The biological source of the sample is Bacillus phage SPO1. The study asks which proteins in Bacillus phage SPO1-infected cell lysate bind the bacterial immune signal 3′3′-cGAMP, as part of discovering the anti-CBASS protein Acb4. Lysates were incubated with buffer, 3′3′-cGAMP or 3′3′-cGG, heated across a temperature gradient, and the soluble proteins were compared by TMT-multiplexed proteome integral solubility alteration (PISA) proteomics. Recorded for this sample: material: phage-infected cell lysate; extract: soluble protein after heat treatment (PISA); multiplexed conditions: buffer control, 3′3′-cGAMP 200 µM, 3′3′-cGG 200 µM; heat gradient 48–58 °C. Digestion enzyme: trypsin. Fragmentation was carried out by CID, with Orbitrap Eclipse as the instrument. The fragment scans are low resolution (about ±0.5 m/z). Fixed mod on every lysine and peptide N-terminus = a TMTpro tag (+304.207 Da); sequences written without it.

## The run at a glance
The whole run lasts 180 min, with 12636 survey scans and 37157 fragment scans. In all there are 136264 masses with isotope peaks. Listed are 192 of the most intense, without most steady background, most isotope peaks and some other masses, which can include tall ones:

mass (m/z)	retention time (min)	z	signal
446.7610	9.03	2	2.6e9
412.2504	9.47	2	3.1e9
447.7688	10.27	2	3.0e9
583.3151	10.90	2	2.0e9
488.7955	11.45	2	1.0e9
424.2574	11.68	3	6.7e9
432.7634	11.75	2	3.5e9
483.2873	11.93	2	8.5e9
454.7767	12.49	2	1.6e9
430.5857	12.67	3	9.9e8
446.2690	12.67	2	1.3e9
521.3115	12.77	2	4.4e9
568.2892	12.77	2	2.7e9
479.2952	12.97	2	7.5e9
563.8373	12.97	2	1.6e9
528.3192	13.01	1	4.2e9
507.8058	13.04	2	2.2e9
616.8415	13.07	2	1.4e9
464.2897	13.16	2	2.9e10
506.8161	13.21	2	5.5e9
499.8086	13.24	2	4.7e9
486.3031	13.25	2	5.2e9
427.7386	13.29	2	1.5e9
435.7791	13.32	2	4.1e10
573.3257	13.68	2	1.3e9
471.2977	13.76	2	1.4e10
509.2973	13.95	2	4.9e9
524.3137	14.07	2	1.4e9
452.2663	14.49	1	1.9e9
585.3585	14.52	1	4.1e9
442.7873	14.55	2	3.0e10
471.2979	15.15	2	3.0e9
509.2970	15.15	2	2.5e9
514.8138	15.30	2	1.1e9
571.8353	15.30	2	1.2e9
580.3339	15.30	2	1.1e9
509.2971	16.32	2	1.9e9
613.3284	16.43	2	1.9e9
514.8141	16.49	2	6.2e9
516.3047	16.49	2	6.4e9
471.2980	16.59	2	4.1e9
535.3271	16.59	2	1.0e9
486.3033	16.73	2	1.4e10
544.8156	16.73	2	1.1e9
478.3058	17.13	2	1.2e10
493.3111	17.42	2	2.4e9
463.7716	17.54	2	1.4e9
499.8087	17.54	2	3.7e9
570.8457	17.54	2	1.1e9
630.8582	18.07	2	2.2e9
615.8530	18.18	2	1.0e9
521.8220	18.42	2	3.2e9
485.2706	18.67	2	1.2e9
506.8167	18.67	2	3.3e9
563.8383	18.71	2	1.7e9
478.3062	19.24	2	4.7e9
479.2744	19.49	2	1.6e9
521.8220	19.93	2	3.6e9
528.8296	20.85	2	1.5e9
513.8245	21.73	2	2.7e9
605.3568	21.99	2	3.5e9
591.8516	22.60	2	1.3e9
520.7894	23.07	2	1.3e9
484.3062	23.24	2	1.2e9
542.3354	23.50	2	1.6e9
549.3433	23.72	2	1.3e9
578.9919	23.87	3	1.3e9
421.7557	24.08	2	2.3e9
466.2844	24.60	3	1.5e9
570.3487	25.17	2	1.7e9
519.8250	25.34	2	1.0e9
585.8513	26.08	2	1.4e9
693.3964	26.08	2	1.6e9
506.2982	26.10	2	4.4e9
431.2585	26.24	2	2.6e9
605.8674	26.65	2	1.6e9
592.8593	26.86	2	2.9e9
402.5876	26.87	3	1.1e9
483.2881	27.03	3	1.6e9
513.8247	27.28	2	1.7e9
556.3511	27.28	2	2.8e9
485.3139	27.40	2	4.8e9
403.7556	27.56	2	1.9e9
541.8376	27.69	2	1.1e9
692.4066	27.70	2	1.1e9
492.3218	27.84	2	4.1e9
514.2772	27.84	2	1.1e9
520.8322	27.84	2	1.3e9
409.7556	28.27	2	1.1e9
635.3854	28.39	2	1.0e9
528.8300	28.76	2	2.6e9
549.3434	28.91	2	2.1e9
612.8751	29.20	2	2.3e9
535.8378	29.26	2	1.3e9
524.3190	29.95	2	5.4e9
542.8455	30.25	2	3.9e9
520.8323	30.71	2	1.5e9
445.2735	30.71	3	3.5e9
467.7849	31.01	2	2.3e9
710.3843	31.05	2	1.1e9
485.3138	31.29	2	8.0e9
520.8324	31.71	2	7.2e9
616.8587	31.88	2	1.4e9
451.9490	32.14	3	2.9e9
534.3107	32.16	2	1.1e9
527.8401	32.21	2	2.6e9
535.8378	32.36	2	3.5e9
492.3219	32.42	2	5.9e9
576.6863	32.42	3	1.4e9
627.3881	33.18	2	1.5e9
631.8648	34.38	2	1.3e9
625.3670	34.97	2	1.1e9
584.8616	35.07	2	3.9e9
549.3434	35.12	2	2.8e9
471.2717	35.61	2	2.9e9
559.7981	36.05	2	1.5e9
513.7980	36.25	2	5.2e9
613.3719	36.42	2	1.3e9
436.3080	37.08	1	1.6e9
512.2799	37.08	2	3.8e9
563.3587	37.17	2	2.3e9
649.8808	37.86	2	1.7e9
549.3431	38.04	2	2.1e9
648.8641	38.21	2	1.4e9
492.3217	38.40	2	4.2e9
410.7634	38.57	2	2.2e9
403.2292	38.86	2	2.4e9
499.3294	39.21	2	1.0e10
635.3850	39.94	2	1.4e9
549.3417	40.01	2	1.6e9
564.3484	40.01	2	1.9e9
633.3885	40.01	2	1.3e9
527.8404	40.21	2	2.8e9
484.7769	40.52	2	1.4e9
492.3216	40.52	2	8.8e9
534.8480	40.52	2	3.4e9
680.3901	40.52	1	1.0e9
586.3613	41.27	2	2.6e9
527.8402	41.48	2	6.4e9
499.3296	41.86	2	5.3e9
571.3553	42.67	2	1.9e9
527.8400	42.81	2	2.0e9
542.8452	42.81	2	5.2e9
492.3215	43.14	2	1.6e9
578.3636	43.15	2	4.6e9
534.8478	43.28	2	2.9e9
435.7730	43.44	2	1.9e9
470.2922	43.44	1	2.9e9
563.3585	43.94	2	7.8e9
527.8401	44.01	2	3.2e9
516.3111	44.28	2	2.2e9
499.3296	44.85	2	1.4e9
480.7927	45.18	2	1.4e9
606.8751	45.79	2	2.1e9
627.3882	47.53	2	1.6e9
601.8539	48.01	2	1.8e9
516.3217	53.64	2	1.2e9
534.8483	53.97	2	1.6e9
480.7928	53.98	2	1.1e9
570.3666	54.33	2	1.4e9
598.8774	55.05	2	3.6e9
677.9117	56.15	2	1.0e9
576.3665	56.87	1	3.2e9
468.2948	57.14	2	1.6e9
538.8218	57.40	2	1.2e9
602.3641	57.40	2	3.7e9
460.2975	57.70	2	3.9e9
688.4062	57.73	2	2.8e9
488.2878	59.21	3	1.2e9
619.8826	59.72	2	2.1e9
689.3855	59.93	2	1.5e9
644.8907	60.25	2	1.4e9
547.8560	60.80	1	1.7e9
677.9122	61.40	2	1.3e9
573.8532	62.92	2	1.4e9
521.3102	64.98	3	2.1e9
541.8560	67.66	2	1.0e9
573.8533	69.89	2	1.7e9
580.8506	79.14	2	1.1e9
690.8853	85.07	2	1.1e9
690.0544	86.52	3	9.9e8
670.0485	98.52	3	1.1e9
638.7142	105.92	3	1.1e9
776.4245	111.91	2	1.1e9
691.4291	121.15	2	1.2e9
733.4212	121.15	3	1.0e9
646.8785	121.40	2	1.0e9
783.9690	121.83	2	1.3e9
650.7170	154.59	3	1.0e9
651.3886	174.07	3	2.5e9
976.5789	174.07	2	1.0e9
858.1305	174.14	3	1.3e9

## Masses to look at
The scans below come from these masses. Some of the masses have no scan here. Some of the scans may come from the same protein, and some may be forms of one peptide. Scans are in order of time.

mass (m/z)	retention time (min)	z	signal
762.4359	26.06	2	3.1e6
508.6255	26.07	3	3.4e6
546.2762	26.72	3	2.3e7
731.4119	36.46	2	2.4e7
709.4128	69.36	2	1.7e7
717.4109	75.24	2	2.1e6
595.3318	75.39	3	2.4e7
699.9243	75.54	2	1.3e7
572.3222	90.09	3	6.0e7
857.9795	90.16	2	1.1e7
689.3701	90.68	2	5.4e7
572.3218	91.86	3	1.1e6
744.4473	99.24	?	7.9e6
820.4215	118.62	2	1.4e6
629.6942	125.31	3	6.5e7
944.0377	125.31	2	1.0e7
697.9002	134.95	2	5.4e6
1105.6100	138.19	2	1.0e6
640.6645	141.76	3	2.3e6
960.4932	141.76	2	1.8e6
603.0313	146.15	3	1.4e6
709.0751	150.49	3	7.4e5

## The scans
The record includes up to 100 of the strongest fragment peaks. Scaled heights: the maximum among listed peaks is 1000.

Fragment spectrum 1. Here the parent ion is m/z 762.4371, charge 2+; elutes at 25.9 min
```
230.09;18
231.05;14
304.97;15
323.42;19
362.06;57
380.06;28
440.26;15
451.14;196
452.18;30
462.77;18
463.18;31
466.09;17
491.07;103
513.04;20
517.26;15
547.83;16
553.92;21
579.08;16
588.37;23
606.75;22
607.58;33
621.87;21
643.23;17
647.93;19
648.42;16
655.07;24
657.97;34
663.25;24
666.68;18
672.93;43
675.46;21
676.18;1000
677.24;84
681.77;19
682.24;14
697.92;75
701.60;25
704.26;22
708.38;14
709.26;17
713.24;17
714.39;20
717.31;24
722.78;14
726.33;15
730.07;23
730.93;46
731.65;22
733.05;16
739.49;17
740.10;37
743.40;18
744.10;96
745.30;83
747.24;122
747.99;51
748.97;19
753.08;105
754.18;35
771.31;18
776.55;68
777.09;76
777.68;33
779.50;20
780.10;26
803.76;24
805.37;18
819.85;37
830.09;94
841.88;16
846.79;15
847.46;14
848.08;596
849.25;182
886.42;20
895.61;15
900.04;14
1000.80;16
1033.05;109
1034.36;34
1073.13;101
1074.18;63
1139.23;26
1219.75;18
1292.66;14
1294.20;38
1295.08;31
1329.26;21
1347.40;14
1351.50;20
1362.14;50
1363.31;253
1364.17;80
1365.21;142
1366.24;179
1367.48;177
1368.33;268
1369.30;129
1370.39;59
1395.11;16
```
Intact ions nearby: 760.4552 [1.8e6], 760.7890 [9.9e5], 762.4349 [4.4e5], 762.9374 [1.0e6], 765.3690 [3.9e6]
Fragment matches: 451.14: y1 +K | 747.24: y4 +APQ | 362.06: b1 +G | 491.07: b2 +E | 777.09: b5 +GQT | 1073.13: b8 +APQ | 463.18: a2 | 676.18: y3 or b4 | 830.09: b6-H2O or y5-H2O | 848.08: b6 or y5 | 753.08: p-H2O²⁺ | 452.18: y1 isotope | 1074.18: b8 isotope
Likeliest peptide: GEGQTAPQK (confident)

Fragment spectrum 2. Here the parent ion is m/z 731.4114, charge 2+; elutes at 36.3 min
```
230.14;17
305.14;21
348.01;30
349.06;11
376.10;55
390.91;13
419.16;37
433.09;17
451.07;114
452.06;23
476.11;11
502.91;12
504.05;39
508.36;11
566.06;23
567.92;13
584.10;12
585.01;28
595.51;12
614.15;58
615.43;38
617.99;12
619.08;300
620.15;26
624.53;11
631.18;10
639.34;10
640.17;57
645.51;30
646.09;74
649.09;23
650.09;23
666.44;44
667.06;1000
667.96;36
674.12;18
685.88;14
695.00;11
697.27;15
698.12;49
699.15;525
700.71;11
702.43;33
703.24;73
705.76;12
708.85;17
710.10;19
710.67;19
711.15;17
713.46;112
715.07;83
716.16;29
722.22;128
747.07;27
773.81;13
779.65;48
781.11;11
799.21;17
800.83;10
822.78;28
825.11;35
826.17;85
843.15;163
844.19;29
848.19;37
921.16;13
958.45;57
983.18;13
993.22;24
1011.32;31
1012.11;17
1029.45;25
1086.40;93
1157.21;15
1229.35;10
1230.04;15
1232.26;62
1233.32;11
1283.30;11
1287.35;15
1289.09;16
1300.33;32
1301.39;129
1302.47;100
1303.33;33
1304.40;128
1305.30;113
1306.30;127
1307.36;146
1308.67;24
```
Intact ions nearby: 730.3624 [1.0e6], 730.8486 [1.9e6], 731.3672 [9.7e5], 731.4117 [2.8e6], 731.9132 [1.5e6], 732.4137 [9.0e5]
Fragment matches: 451.07: y1 +K | 614.15: y2 +Y | 715.07: y3 +T | 843.15: y4 +Q | 958.45: y5 +D | 1029.45: y6 +A | 1086.40: y7 +G | 376.10: b1 +A | 504.05: b3 +GA | 619.08: b4 +D | 747.07: b5 +Q | 848.19: b6 +T | 698.12: y3-NH3 | 826.17: y4-NH3 | 993.22: b7-H2O | 348.01: a1 | 722.22: p-H2O²⁺ | 452.06: y1 isotope | 620.15: b4 isotope | 716.16: y3 isotope | 844.19: y4 isotope
Likeliest peptide: AGADQTYK (confident)

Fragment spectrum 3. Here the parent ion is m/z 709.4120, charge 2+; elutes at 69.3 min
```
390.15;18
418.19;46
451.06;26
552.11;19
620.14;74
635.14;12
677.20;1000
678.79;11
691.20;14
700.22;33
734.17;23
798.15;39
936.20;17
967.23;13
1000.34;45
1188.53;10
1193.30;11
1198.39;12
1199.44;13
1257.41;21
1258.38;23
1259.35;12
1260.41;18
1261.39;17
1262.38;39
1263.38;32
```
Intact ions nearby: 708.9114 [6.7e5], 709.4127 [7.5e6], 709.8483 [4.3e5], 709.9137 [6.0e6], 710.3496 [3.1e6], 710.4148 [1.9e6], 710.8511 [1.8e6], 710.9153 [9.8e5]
Fragment matches: 451.06: y1 +K | 552.11: y2 +T | 798.15: y4 +VM[+15.9949] | 1000.34: y6 +SD | 418.19: b1 +I | 620.14: b3 +SD | 700.22: p-H2O²⁺
Likeliest peptide: ISDVM[+15.9949]TK (probable)

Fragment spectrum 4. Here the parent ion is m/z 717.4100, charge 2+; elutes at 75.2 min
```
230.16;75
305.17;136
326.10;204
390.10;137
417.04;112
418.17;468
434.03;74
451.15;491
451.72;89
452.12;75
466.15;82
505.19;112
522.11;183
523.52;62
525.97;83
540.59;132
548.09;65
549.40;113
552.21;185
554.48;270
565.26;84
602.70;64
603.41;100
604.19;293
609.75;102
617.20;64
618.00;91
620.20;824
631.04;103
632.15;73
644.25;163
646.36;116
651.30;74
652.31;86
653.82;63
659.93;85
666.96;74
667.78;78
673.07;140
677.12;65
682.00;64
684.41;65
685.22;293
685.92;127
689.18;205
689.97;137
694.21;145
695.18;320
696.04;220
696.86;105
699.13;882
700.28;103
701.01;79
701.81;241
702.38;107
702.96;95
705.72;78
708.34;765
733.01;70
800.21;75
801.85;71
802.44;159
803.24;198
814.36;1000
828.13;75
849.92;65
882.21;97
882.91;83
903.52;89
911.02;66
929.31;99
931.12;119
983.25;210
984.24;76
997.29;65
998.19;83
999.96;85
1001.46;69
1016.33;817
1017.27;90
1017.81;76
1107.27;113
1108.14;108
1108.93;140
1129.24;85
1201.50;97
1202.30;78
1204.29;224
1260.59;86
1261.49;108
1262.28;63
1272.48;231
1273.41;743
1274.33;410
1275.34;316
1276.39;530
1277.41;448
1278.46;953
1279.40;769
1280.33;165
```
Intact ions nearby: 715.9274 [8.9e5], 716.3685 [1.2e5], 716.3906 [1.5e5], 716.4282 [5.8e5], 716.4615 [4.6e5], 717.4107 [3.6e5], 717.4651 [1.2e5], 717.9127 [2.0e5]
Compared with scan 3, this peptide measures about 16.00 Da heavier. Recurring here: scan 3's b1, b3, y1 and y2. Shifted by that mass: scan 3's y4 to 814.36, y6 to 1016.33.
Fragment matches: 451.15: y1 +K | 552.21: y2 +T | 814.36: y4 +VM[+31.9898] | 929.31: y5 +D | 1016.33: y6 +S | 418.17: b1 +I | 505.19: b2 +S | 620.20: b3 +D | 882.21: b5 +VM[+31.9898] | 983.25: b6 +T | 390.10: a1 | 708.34: p-H2O²⁺ | 984.24: b6 isotope | 1017.27: y6 isotope
Likeliest peptide: ISDVM[+31.9898]TK (probable)

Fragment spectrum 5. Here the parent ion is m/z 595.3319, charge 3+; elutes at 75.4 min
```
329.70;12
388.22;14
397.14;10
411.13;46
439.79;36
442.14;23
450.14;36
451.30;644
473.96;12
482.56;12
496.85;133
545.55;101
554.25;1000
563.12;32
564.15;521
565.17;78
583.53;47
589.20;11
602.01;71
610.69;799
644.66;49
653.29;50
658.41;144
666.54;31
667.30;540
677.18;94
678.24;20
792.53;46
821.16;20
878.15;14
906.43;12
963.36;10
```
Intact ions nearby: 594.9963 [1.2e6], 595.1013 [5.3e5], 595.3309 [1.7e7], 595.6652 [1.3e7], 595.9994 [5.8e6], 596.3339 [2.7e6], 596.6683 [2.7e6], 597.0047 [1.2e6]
Fragment matches: 451.30: y1 +K | 564.15: y2 +L | 677.18: y3 +L | 792.53: y4 +D | 906.43: y5 +N | 963.36: y6 +G | 442.14: b1 +H | 821.16: b4 +SEY | 411.13: b4²⁺ | 439.79: b5²⁺ +G | 496.85: b6²⁺ +N | 554.25: b7²⁺ +D | 610.69: b8²⁺ +L | 667.30: b9²⁺ +L | 545.55: b7-NH3²⁺ or b7-H2O²⁺ | 658.41: b9-H2O²⁺ or b3 | 565.17: y2 isotope | 678.24: y3 isotope
Likeliest peptide: HSEYGNDLLK (confident)

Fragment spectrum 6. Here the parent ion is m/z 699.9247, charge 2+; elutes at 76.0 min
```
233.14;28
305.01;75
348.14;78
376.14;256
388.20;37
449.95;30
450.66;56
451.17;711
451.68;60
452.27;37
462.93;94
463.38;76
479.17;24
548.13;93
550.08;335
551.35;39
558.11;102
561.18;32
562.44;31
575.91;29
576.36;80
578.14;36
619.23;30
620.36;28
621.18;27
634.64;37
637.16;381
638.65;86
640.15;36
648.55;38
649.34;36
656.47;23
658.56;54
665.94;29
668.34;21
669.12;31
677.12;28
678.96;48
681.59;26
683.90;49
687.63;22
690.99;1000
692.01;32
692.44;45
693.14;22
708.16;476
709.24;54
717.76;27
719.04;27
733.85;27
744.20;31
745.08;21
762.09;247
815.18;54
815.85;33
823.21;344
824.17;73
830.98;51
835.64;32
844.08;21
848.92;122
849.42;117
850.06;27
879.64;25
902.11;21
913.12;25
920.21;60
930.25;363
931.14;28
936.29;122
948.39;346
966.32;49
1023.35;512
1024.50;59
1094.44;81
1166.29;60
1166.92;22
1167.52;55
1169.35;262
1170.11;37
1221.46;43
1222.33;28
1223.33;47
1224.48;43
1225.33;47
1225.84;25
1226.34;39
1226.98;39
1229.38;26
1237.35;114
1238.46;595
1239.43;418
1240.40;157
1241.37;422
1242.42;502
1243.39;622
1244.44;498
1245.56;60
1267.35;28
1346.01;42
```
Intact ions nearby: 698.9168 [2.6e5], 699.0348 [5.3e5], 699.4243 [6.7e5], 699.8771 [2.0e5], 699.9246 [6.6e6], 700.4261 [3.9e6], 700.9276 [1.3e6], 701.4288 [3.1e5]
Fragment matches: 451.17: y1 +K | 550.08: y2 +V | 637.16: y3 +S | 708.16: y4 +A | 823.21: y5 +D | 936.29: y6 +L | 1023.35: y7 +S | 376.14: b1 +A | 462.93: b2 +S | 762.09: b5 +LDA | 849.42: b6 +S | 948.39: b7 +V | 619.23: y3-H2O | 558.11: b3-H2O | 744.20: b5-H2O | 930.25: b7-H2O | 348.14: a1 | 548.13: a3 | 690.99: p-H2O²⁺ | 709.24: y4 isotope | 824.17: y5 isotope | 931.14: b7-H2O isotope | 1024.50: y7 isotope
Likeliest peptide: ASLDASVK (confident)

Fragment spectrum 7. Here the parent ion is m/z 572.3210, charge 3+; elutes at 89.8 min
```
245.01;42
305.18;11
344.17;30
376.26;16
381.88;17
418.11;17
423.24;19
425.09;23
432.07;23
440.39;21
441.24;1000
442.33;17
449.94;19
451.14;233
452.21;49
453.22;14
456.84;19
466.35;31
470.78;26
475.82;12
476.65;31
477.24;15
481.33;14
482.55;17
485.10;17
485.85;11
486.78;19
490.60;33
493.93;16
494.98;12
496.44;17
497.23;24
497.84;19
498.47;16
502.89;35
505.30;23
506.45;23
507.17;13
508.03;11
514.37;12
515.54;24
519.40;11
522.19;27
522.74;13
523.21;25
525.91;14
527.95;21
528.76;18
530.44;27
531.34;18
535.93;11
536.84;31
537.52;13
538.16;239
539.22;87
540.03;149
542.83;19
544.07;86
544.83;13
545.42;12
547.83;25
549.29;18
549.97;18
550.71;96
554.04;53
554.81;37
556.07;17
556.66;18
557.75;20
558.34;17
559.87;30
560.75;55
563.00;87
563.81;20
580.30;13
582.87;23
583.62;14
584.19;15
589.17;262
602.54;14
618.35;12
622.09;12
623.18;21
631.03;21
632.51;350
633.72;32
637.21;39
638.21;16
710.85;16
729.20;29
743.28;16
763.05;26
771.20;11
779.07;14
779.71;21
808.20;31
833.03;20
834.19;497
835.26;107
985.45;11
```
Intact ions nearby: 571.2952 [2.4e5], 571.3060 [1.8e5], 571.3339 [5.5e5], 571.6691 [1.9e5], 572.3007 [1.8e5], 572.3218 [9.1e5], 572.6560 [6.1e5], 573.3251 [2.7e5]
Fragment matches: 451.14: y1 +K | 538.16: y2 +S | 637.21: y3 +V | 441.24: y5²⁺ +PM[+15.9949] | 476.65: y6²⁺ +A | 834.19: b5 | 540.03: b7²⁺ +PM[+15.9949] | 589.17: b8²⁺ +V | 632.51: b9²⁺ +S | 452.21: y1 isotope | 539.22: y2 isotope | 638.21: y3 isotope | 835.26: b5 isotope
Likeliest peptide: LTDEAPM[+15.9949]VSK (probable)

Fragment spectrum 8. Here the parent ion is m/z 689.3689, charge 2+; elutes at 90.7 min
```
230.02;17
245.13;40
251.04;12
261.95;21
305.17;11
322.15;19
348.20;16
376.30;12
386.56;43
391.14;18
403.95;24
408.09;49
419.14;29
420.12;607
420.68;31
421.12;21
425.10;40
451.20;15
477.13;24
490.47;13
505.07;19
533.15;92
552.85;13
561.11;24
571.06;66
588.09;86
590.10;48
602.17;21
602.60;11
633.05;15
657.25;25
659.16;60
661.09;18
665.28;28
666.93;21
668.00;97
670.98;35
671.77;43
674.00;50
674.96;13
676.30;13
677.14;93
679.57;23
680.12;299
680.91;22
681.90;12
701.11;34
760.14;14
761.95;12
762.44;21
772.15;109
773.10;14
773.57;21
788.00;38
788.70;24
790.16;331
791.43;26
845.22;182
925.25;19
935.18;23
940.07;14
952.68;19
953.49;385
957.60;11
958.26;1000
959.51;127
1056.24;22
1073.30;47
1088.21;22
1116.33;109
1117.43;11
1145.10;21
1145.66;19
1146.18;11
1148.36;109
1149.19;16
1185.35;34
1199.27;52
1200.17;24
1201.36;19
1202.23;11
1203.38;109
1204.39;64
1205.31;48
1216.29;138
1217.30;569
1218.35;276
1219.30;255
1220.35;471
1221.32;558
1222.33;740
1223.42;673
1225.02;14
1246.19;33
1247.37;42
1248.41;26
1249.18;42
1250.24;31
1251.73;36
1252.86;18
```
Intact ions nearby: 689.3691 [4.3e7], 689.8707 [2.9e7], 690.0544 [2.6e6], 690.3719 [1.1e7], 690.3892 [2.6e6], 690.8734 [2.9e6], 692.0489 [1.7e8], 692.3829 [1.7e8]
Fragment matches: 261.95: y2 +SR | 425.10: y3 +Y | 588.09: y4 +Y | 701.11: y5 +I | 845.22: y7 +GS | 958.26: y8 +L | 420.12: b1 +D | 533.15: b2 +L | 590.10: b3 +G | 677.14: b4 +S | 790.16: b5 +I | 953.49: b6 +Y | 1116.33: b7 +Y | 1203.38: b8 +S | 408.09: y3-NH3 | 571.06: y4-NH3 | 659.16: b4-H2O | 772.15: b5-H2O | 1185.35: b8-H2O | 680.12: p-H2O²⁺ | 773.10: b5-H2O isotope | 1117.43: b7 isotope | 1204.39: b8 isotope
Likeliest peptide: DLGSIYYSR (confident)

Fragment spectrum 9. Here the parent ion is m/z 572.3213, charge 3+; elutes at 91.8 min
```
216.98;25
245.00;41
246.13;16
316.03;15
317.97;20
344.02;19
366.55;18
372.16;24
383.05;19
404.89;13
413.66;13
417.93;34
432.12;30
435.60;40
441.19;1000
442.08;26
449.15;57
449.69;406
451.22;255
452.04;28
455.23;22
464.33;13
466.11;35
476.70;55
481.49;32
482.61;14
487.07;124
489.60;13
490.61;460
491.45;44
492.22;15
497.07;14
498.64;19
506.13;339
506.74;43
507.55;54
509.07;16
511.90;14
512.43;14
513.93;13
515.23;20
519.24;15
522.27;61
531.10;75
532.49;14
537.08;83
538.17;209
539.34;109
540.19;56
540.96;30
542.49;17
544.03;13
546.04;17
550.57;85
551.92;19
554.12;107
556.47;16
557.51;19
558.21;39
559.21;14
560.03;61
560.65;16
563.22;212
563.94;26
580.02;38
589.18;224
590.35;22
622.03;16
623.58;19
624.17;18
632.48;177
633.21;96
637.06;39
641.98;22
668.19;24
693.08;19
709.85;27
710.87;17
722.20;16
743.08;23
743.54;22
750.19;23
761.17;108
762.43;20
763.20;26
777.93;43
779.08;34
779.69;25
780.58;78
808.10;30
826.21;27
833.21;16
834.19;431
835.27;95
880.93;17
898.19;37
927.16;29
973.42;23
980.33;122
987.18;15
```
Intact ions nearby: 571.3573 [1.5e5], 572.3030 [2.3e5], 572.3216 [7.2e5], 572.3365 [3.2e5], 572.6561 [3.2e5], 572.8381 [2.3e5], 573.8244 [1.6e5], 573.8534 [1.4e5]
The same precursor as scan 7, but 2 min later. The peaks in common include that scan's b5, b8²⁺, b9²⁺, y1, y2, y5²⁺ and y6²⁺.
Fragment matches: 451.22: y1 +K | 538.17: y2 +S | 441.19: y5²⁺ +PM[+15.9949]V | 476.70: y6²⁺ +A | 763.20: b4 | 834.19: b5 +A | 589.18: b8²⁺ +PM[+15.9949]V | 632.48: b9²⁺ +S | 452.04: y1 isotope | 835.27: b5 isotope
Likeliest peptide: LTDEAPM[+15.9949]VSK (confident)

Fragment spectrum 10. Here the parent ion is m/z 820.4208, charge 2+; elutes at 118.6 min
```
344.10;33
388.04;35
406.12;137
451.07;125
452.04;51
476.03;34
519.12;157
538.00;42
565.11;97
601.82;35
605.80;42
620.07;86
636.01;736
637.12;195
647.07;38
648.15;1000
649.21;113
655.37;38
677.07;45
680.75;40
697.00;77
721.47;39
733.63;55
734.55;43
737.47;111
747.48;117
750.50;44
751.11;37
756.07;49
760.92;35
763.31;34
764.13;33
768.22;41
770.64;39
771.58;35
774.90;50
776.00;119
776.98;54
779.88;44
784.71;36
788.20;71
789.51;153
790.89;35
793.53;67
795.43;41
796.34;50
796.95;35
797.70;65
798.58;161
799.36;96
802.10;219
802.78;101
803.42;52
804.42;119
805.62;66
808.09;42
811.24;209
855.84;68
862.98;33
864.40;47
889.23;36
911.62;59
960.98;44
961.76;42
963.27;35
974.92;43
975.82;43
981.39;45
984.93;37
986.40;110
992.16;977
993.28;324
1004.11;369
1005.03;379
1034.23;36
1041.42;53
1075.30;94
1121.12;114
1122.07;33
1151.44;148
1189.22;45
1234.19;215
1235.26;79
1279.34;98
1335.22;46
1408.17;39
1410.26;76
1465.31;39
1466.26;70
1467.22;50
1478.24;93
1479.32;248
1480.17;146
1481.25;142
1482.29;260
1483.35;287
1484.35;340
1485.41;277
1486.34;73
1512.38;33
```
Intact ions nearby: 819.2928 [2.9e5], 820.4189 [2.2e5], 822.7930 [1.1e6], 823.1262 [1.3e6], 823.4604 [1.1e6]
Fragment matches: 636.01: y4 | 751.11: y5 +D | 992.16: y8 +PGS | 1121.12: y9 +E | 1234.19: y10 +L | 406.12: b1 +T | 519.12: b2 +L | 648.15: b3 +E | 802.10: b5 +PG | 889.23: b6 +S | 1004.11: b7 +D | 1151.44: b8 +F | 1279.34: b9 +Q | 1465.31: b10 +W | 986.40: b7-H2O | 620.07: a3 | 811.24: p-H2O²⁺ | 637.12: y4 isotope | 649.21: b3 isotope | 993.28: y8 isotope | 1122.07: y9 isotope | 1235.26: y10 isotope
Likeliest peptide: TLEPGSDFQWR (confident)

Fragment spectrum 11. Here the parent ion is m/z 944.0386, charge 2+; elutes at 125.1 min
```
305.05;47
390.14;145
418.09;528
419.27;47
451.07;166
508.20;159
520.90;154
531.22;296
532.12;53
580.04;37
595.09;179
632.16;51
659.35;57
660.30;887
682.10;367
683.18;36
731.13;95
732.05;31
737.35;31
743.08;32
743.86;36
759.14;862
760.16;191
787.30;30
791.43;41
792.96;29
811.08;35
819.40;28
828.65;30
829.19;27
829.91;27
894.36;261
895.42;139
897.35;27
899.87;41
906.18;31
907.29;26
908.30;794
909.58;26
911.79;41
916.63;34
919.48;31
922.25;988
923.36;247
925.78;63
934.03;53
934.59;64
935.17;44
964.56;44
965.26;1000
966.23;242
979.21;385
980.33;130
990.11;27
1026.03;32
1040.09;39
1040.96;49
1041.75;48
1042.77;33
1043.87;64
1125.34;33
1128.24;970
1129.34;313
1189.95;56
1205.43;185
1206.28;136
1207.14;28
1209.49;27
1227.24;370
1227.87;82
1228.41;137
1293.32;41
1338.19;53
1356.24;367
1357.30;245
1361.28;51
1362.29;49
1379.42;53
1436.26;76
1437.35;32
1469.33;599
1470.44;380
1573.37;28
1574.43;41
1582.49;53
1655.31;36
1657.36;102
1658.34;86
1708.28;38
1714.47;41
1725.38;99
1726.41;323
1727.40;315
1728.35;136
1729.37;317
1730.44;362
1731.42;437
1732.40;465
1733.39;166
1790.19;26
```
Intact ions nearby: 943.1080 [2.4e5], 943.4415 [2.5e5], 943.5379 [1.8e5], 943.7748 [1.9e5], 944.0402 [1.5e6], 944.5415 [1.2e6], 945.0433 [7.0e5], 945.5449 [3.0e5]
Fragment matches: 451.07: y1 +K | 508.20: y2 +G | 595.09: y3 +S | 682.10: y4 +S | 811.08: y5 +E | 908.30: y6 +P | 965.26: y7 +G | 1128.24: y8 +Y | 1227.24: y9 +V | 1356.24: y10 +E | 1469.33: y11 +I | 418.09: b1 +I | 531.22: b2 +I | 660.30: b3 +E | 759.14: b4 +V | 922.25: b5 +Y | 979.21: b6 +G | 1205.43: b8 +PE | 1379.42: b10 +SS | 1209.49: y9-H2O | 390.14: a1 | 632.16: a3 | 731.13: a4 | 894.36: a5 | 419.27: b1 isotope | 532.12: b2 isotope | 683.18: y4 isotope | 760.16: b4 isotope | 923.36: b5 isotope | 966.23: y7 isotope | 980.33: b6 isotope | 1129.34: y8 isotope | 1206.28: b8 isotope | 1357.30: y10 isotope | 1470.44: y11 isotope
Likeliest peptide: IIEVYGPESSGK (confident)

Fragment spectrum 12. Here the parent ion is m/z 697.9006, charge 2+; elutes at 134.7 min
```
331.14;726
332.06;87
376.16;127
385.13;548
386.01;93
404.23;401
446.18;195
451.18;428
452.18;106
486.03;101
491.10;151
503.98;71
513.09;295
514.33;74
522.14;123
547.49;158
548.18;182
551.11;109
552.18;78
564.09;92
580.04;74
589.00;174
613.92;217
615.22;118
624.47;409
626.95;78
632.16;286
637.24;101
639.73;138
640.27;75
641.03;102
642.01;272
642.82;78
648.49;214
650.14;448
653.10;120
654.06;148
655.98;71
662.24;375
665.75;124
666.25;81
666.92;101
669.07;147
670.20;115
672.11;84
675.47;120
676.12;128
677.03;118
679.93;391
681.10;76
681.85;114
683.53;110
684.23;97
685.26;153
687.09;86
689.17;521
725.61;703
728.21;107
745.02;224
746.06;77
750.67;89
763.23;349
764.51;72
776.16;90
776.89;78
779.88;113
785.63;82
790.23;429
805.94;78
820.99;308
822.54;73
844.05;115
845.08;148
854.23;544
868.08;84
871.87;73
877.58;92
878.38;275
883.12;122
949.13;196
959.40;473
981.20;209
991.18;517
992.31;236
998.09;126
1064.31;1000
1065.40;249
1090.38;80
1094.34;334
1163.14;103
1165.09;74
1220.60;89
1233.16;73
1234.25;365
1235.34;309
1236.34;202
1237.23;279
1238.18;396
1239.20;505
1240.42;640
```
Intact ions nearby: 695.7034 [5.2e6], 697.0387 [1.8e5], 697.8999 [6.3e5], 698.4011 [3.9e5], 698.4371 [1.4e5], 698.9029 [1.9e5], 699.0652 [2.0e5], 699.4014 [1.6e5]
Fragment matches: 331.14: y3 +VGR | 446.18: y4 +D | 745.02: y7 +LGE | 991.18: y9 +FV | 404.23: b1 +V | 551.11: b2 +F | 650.14: b3 +V | 763.23: b4 +L | 1064.31: b7 +GED | 1220.60: b9 +VG | 728.21: y7-NH3 | 376.16: a1 | 632.16: y6 or b3-H2O | 746.06: y7 isotope | 992.31: y9 isotope | 1065.40: b7 isotope
Likeliest peptide: VFVLGEDVGR (confident)

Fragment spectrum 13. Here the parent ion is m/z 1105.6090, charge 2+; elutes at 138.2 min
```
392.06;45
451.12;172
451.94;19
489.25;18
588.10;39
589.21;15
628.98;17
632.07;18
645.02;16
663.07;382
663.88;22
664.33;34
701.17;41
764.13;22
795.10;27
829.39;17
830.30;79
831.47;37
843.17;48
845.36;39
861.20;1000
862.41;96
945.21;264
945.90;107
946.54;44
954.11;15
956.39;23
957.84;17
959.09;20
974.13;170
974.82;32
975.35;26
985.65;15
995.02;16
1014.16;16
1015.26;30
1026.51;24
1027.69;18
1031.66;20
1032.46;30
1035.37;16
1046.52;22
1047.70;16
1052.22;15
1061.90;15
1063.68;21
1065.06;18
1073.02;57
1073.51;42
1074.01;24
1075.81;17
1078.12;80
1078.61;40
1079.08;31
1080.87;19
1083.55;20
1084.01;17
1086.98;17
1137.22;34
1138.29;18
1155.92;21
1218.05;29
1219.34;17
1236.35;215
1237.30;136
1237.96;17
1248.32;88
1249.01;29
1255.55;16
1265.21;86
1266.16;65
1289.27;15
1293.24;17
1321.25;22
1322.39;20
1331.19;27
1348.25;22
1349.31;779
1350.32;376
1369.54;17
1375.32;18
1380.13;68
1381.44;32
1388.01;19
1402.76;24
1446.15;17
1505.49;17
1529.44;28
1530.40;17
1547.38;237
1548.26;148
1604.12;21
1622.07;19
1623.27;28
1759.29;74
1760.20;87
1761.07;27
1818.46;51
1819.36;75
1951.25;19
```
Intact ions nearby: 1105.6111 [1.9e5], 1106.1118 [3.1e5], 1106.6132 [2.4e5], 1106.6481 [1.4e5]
Fragment matches: 451.12: y1 +K | 663.07: y3 +PD | 764.13: y4 +T | 861.20: y5 +P | 974.13: y6 +L | 1137.22: y7 +Y | 1265.21: y8 +Q | 392.06: b1 +S | 588.10: b3 +PV | 701.17: b4 +L | 830.30: b5 +E | 945.21: b6 +D | 1073.51: b7 +Q | 1236.35: b8 +Y | 1349.31: b9 +L | 1547.38: b11 +PT | 843.17: y5-H2O | 956.39: y6-H2O | 1248.32: y8-NH3 | 1529.44: b11-H2O | 451.94: y1 isotope | 589.21: b3 isotope | 663.88: y3 isotope | 831.47: b5 isotope | 1138.29: y7 isotope | 1237.30: b8 isotope | 1266.16: y8 isotope | 1350.32: b9 isotope | 1530.40: b11-H2O isotope | 1548.26: b11 isotope
Likeliest peptide: SPVLEDQYLPTPDK (confident)

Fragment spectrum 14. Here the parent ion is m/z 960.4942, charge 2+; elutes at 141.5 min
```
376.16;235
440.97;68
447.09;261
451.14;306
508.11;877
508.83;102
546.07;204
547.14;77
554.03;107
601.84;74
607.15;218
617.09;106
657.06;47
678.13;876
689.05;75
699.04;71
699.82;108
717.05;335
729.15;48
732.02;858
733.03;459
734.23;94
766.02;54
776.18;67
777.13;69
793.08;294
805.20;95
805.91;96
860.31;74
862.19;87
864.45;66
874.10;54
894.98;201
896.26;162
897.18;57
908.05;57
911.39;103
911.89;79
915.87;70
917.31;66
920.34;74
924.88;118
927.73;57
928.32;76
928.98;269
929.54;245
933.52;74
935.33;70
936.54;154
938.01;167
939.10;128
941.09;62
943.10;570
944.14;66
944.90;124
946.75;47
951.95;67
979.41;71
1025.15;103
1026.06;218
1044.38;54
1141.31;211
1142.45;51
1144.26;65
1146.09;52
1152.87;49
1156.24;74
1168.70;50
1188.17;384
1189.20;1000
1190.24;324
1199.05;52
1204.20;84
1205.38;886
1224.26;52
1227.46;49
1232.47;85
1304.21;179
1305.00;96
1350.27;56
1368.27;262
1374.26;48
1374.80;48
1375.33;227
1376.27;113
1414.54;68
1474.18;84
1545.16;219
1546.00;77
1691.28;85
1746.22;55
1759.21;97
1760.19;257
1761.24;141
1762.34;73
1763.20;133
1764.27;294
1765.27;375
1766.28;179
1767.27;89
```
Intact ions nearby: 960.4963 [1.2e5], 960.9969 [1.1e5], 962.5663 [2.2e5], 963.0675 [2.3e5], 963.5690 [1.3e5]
Fragment matches: 451.14: y3 +FER | 928.32: y7 | 1025.15: y8 +P | 1188.17: y9 +Y | 376.16: b1 +A | 447.09: b2 +A | 546.07: b3 +V | 617.09: b4 +A | 732.02: b5 +D | 911.39: y7-NH3 | 733.03: b5 isotope
Likeliest peptide: AAVADYPYLSNFER (probable)

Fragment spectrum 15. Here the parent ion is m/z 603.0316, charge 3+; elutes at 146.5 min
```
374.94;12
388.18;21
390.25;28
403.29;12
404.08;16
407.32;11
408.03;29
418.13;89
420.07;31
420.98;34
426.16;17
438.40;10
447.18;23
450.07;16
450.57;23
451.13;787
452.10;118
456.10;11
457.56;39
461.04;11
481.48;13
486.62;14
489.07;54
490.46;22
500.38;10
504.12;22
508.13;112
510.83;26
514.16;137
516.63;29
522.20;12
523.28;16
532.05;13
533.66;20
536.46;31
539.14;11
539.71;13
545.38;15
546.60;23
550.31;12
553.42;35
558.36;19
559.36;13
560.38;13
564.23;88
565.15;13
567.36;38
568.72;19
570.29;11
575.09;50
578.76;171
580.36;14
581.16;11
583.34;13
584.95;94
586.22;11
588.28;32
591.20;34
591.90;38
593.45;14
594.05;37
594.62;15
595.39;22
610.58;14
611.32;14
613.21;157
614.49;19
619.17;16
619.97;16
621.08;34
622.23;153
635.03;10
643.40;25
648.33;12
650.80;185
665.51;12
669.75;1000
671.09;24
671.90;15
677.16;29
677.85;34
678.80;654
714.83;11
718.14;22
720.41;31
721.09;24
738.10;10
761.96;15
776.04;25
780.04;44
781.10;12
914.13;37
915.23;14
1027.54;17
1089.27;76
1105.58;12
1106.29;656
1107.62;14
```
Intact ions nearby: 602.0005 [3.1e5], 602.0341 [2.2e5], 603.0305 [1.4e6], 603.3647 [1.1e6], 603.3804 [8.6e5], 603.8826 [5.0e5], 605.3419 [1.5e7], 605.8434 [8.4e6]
Fragment matches: 451.13: y1 +K | 564.23: y2 +L | 780.04: y4 +ES | 1089.27: y7 +PVI | 718.14: b5 | 408.03: b6²⁺ +P | 914.13: b7 +V | 457.56: b7²⁺ | 514.16: b8²⁺ +I | 578.76: b9²⁺ +E | 622.23: b10²⁺ +S | 678.80: b11²⁺ +L | 584.95: b4-H2O | 613.21: b10-H2O²⁺ | 669.75: b11-H2O²⁺ | 452.10: y1 isotope | 565.15: y2 isotope | 781.10: y4 isotope | 915.23: b7 isotope
Likeliest peptide: AGVADPVIESLK (probable)

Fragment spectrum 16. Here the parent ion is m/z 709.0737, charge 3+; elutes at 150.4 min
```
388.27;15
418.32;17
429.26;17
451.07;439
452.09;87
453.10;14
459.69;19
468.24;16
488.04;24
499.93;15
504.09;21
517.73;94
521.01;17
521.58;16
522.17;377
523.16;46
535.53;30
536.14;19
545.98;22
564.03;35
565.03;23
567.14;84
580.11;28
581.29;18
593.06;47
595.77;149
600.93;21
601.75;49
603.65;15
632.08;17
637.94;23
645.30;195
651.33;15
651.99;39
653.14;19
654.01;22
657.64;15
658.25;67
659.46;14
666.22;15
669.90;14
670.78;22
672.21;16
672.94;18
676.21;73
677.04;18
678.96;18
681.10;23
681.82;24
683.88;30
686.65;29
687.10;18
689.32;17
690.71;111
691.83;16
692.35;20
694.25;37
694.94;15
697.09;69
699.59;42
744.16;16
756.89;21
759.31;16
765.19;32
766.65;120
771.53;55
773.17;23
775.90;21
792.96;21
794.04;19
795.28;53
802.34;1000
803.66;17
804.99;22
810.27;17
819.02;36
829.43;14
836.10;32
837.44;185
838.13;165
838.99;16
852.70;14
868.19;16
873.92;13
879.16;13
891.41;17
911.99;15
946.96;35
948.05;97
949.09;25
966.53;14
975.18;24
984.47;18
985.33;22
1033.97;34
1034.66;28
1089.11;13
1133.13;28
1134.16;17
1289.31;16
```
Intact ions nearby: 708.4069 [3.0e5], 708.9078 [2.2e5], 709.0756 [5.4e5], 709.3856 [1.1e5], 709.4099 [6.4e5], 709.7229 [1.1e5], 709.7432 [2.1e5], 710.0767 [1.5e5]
Fragment matches: 451.07: y1 +K | 522.17: y2 +A | 654.01: b3 +EYG | 517.73: b7²⁺ | 567.14: b8²⁺ +V | 645.30: b10²⁺ +GV | 766.65: b12²⁺ +EN | 802.34: b13²⁺ +A | 595.77: y9²⁺ or b9²⁺ | 838.13: b14²⁺ or y14-NH3²⁺ | 452.09: y1 isotope | 523.16: y2 isotope
Likeliest peptide: EYGLPAVVGVENAAK (confident)

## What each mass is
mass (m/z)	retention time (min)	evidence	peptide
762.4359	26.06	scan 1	GEGQTAPQK
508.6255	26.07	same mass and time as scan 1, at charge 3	GEGQTAPQK
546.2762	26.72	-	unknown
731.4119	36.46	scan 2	AGADQTYK
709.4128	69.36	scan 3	ISDVM[+15.9949]TK
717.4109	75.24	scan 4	ISDVM[+31.9898]TK
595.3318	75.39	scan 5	HSEYGNDLLK
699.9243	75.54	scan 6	ASLDASVK
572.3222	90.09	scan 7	LTDEAPM[+15.9949]VSK
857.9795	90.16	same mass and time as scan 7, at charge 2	LTDEAPM[+15.9949]VSK
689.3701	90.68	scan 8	DLGSIYYSR
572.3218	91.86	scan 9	LTDEAPM[+15.9949]VSK
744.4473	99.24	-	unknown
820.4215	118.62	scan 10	TLEPGSDFQWR
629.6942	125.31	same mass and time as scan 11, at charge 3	IIEVYGPESSGK
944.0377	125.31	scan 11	IIEVYGPESSGK
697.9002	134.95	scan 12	VFVLGEDVGR
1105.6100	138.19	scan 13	SPVLEDQYLPTPDK
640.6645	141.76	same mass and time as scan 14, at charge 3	AAVADYPYLSNFER
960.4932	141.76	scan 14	AAVADYPYLSNFER
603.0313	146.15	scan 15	AGVADPVIESLK
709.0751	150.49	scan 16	EYGLPAVVGVENAAK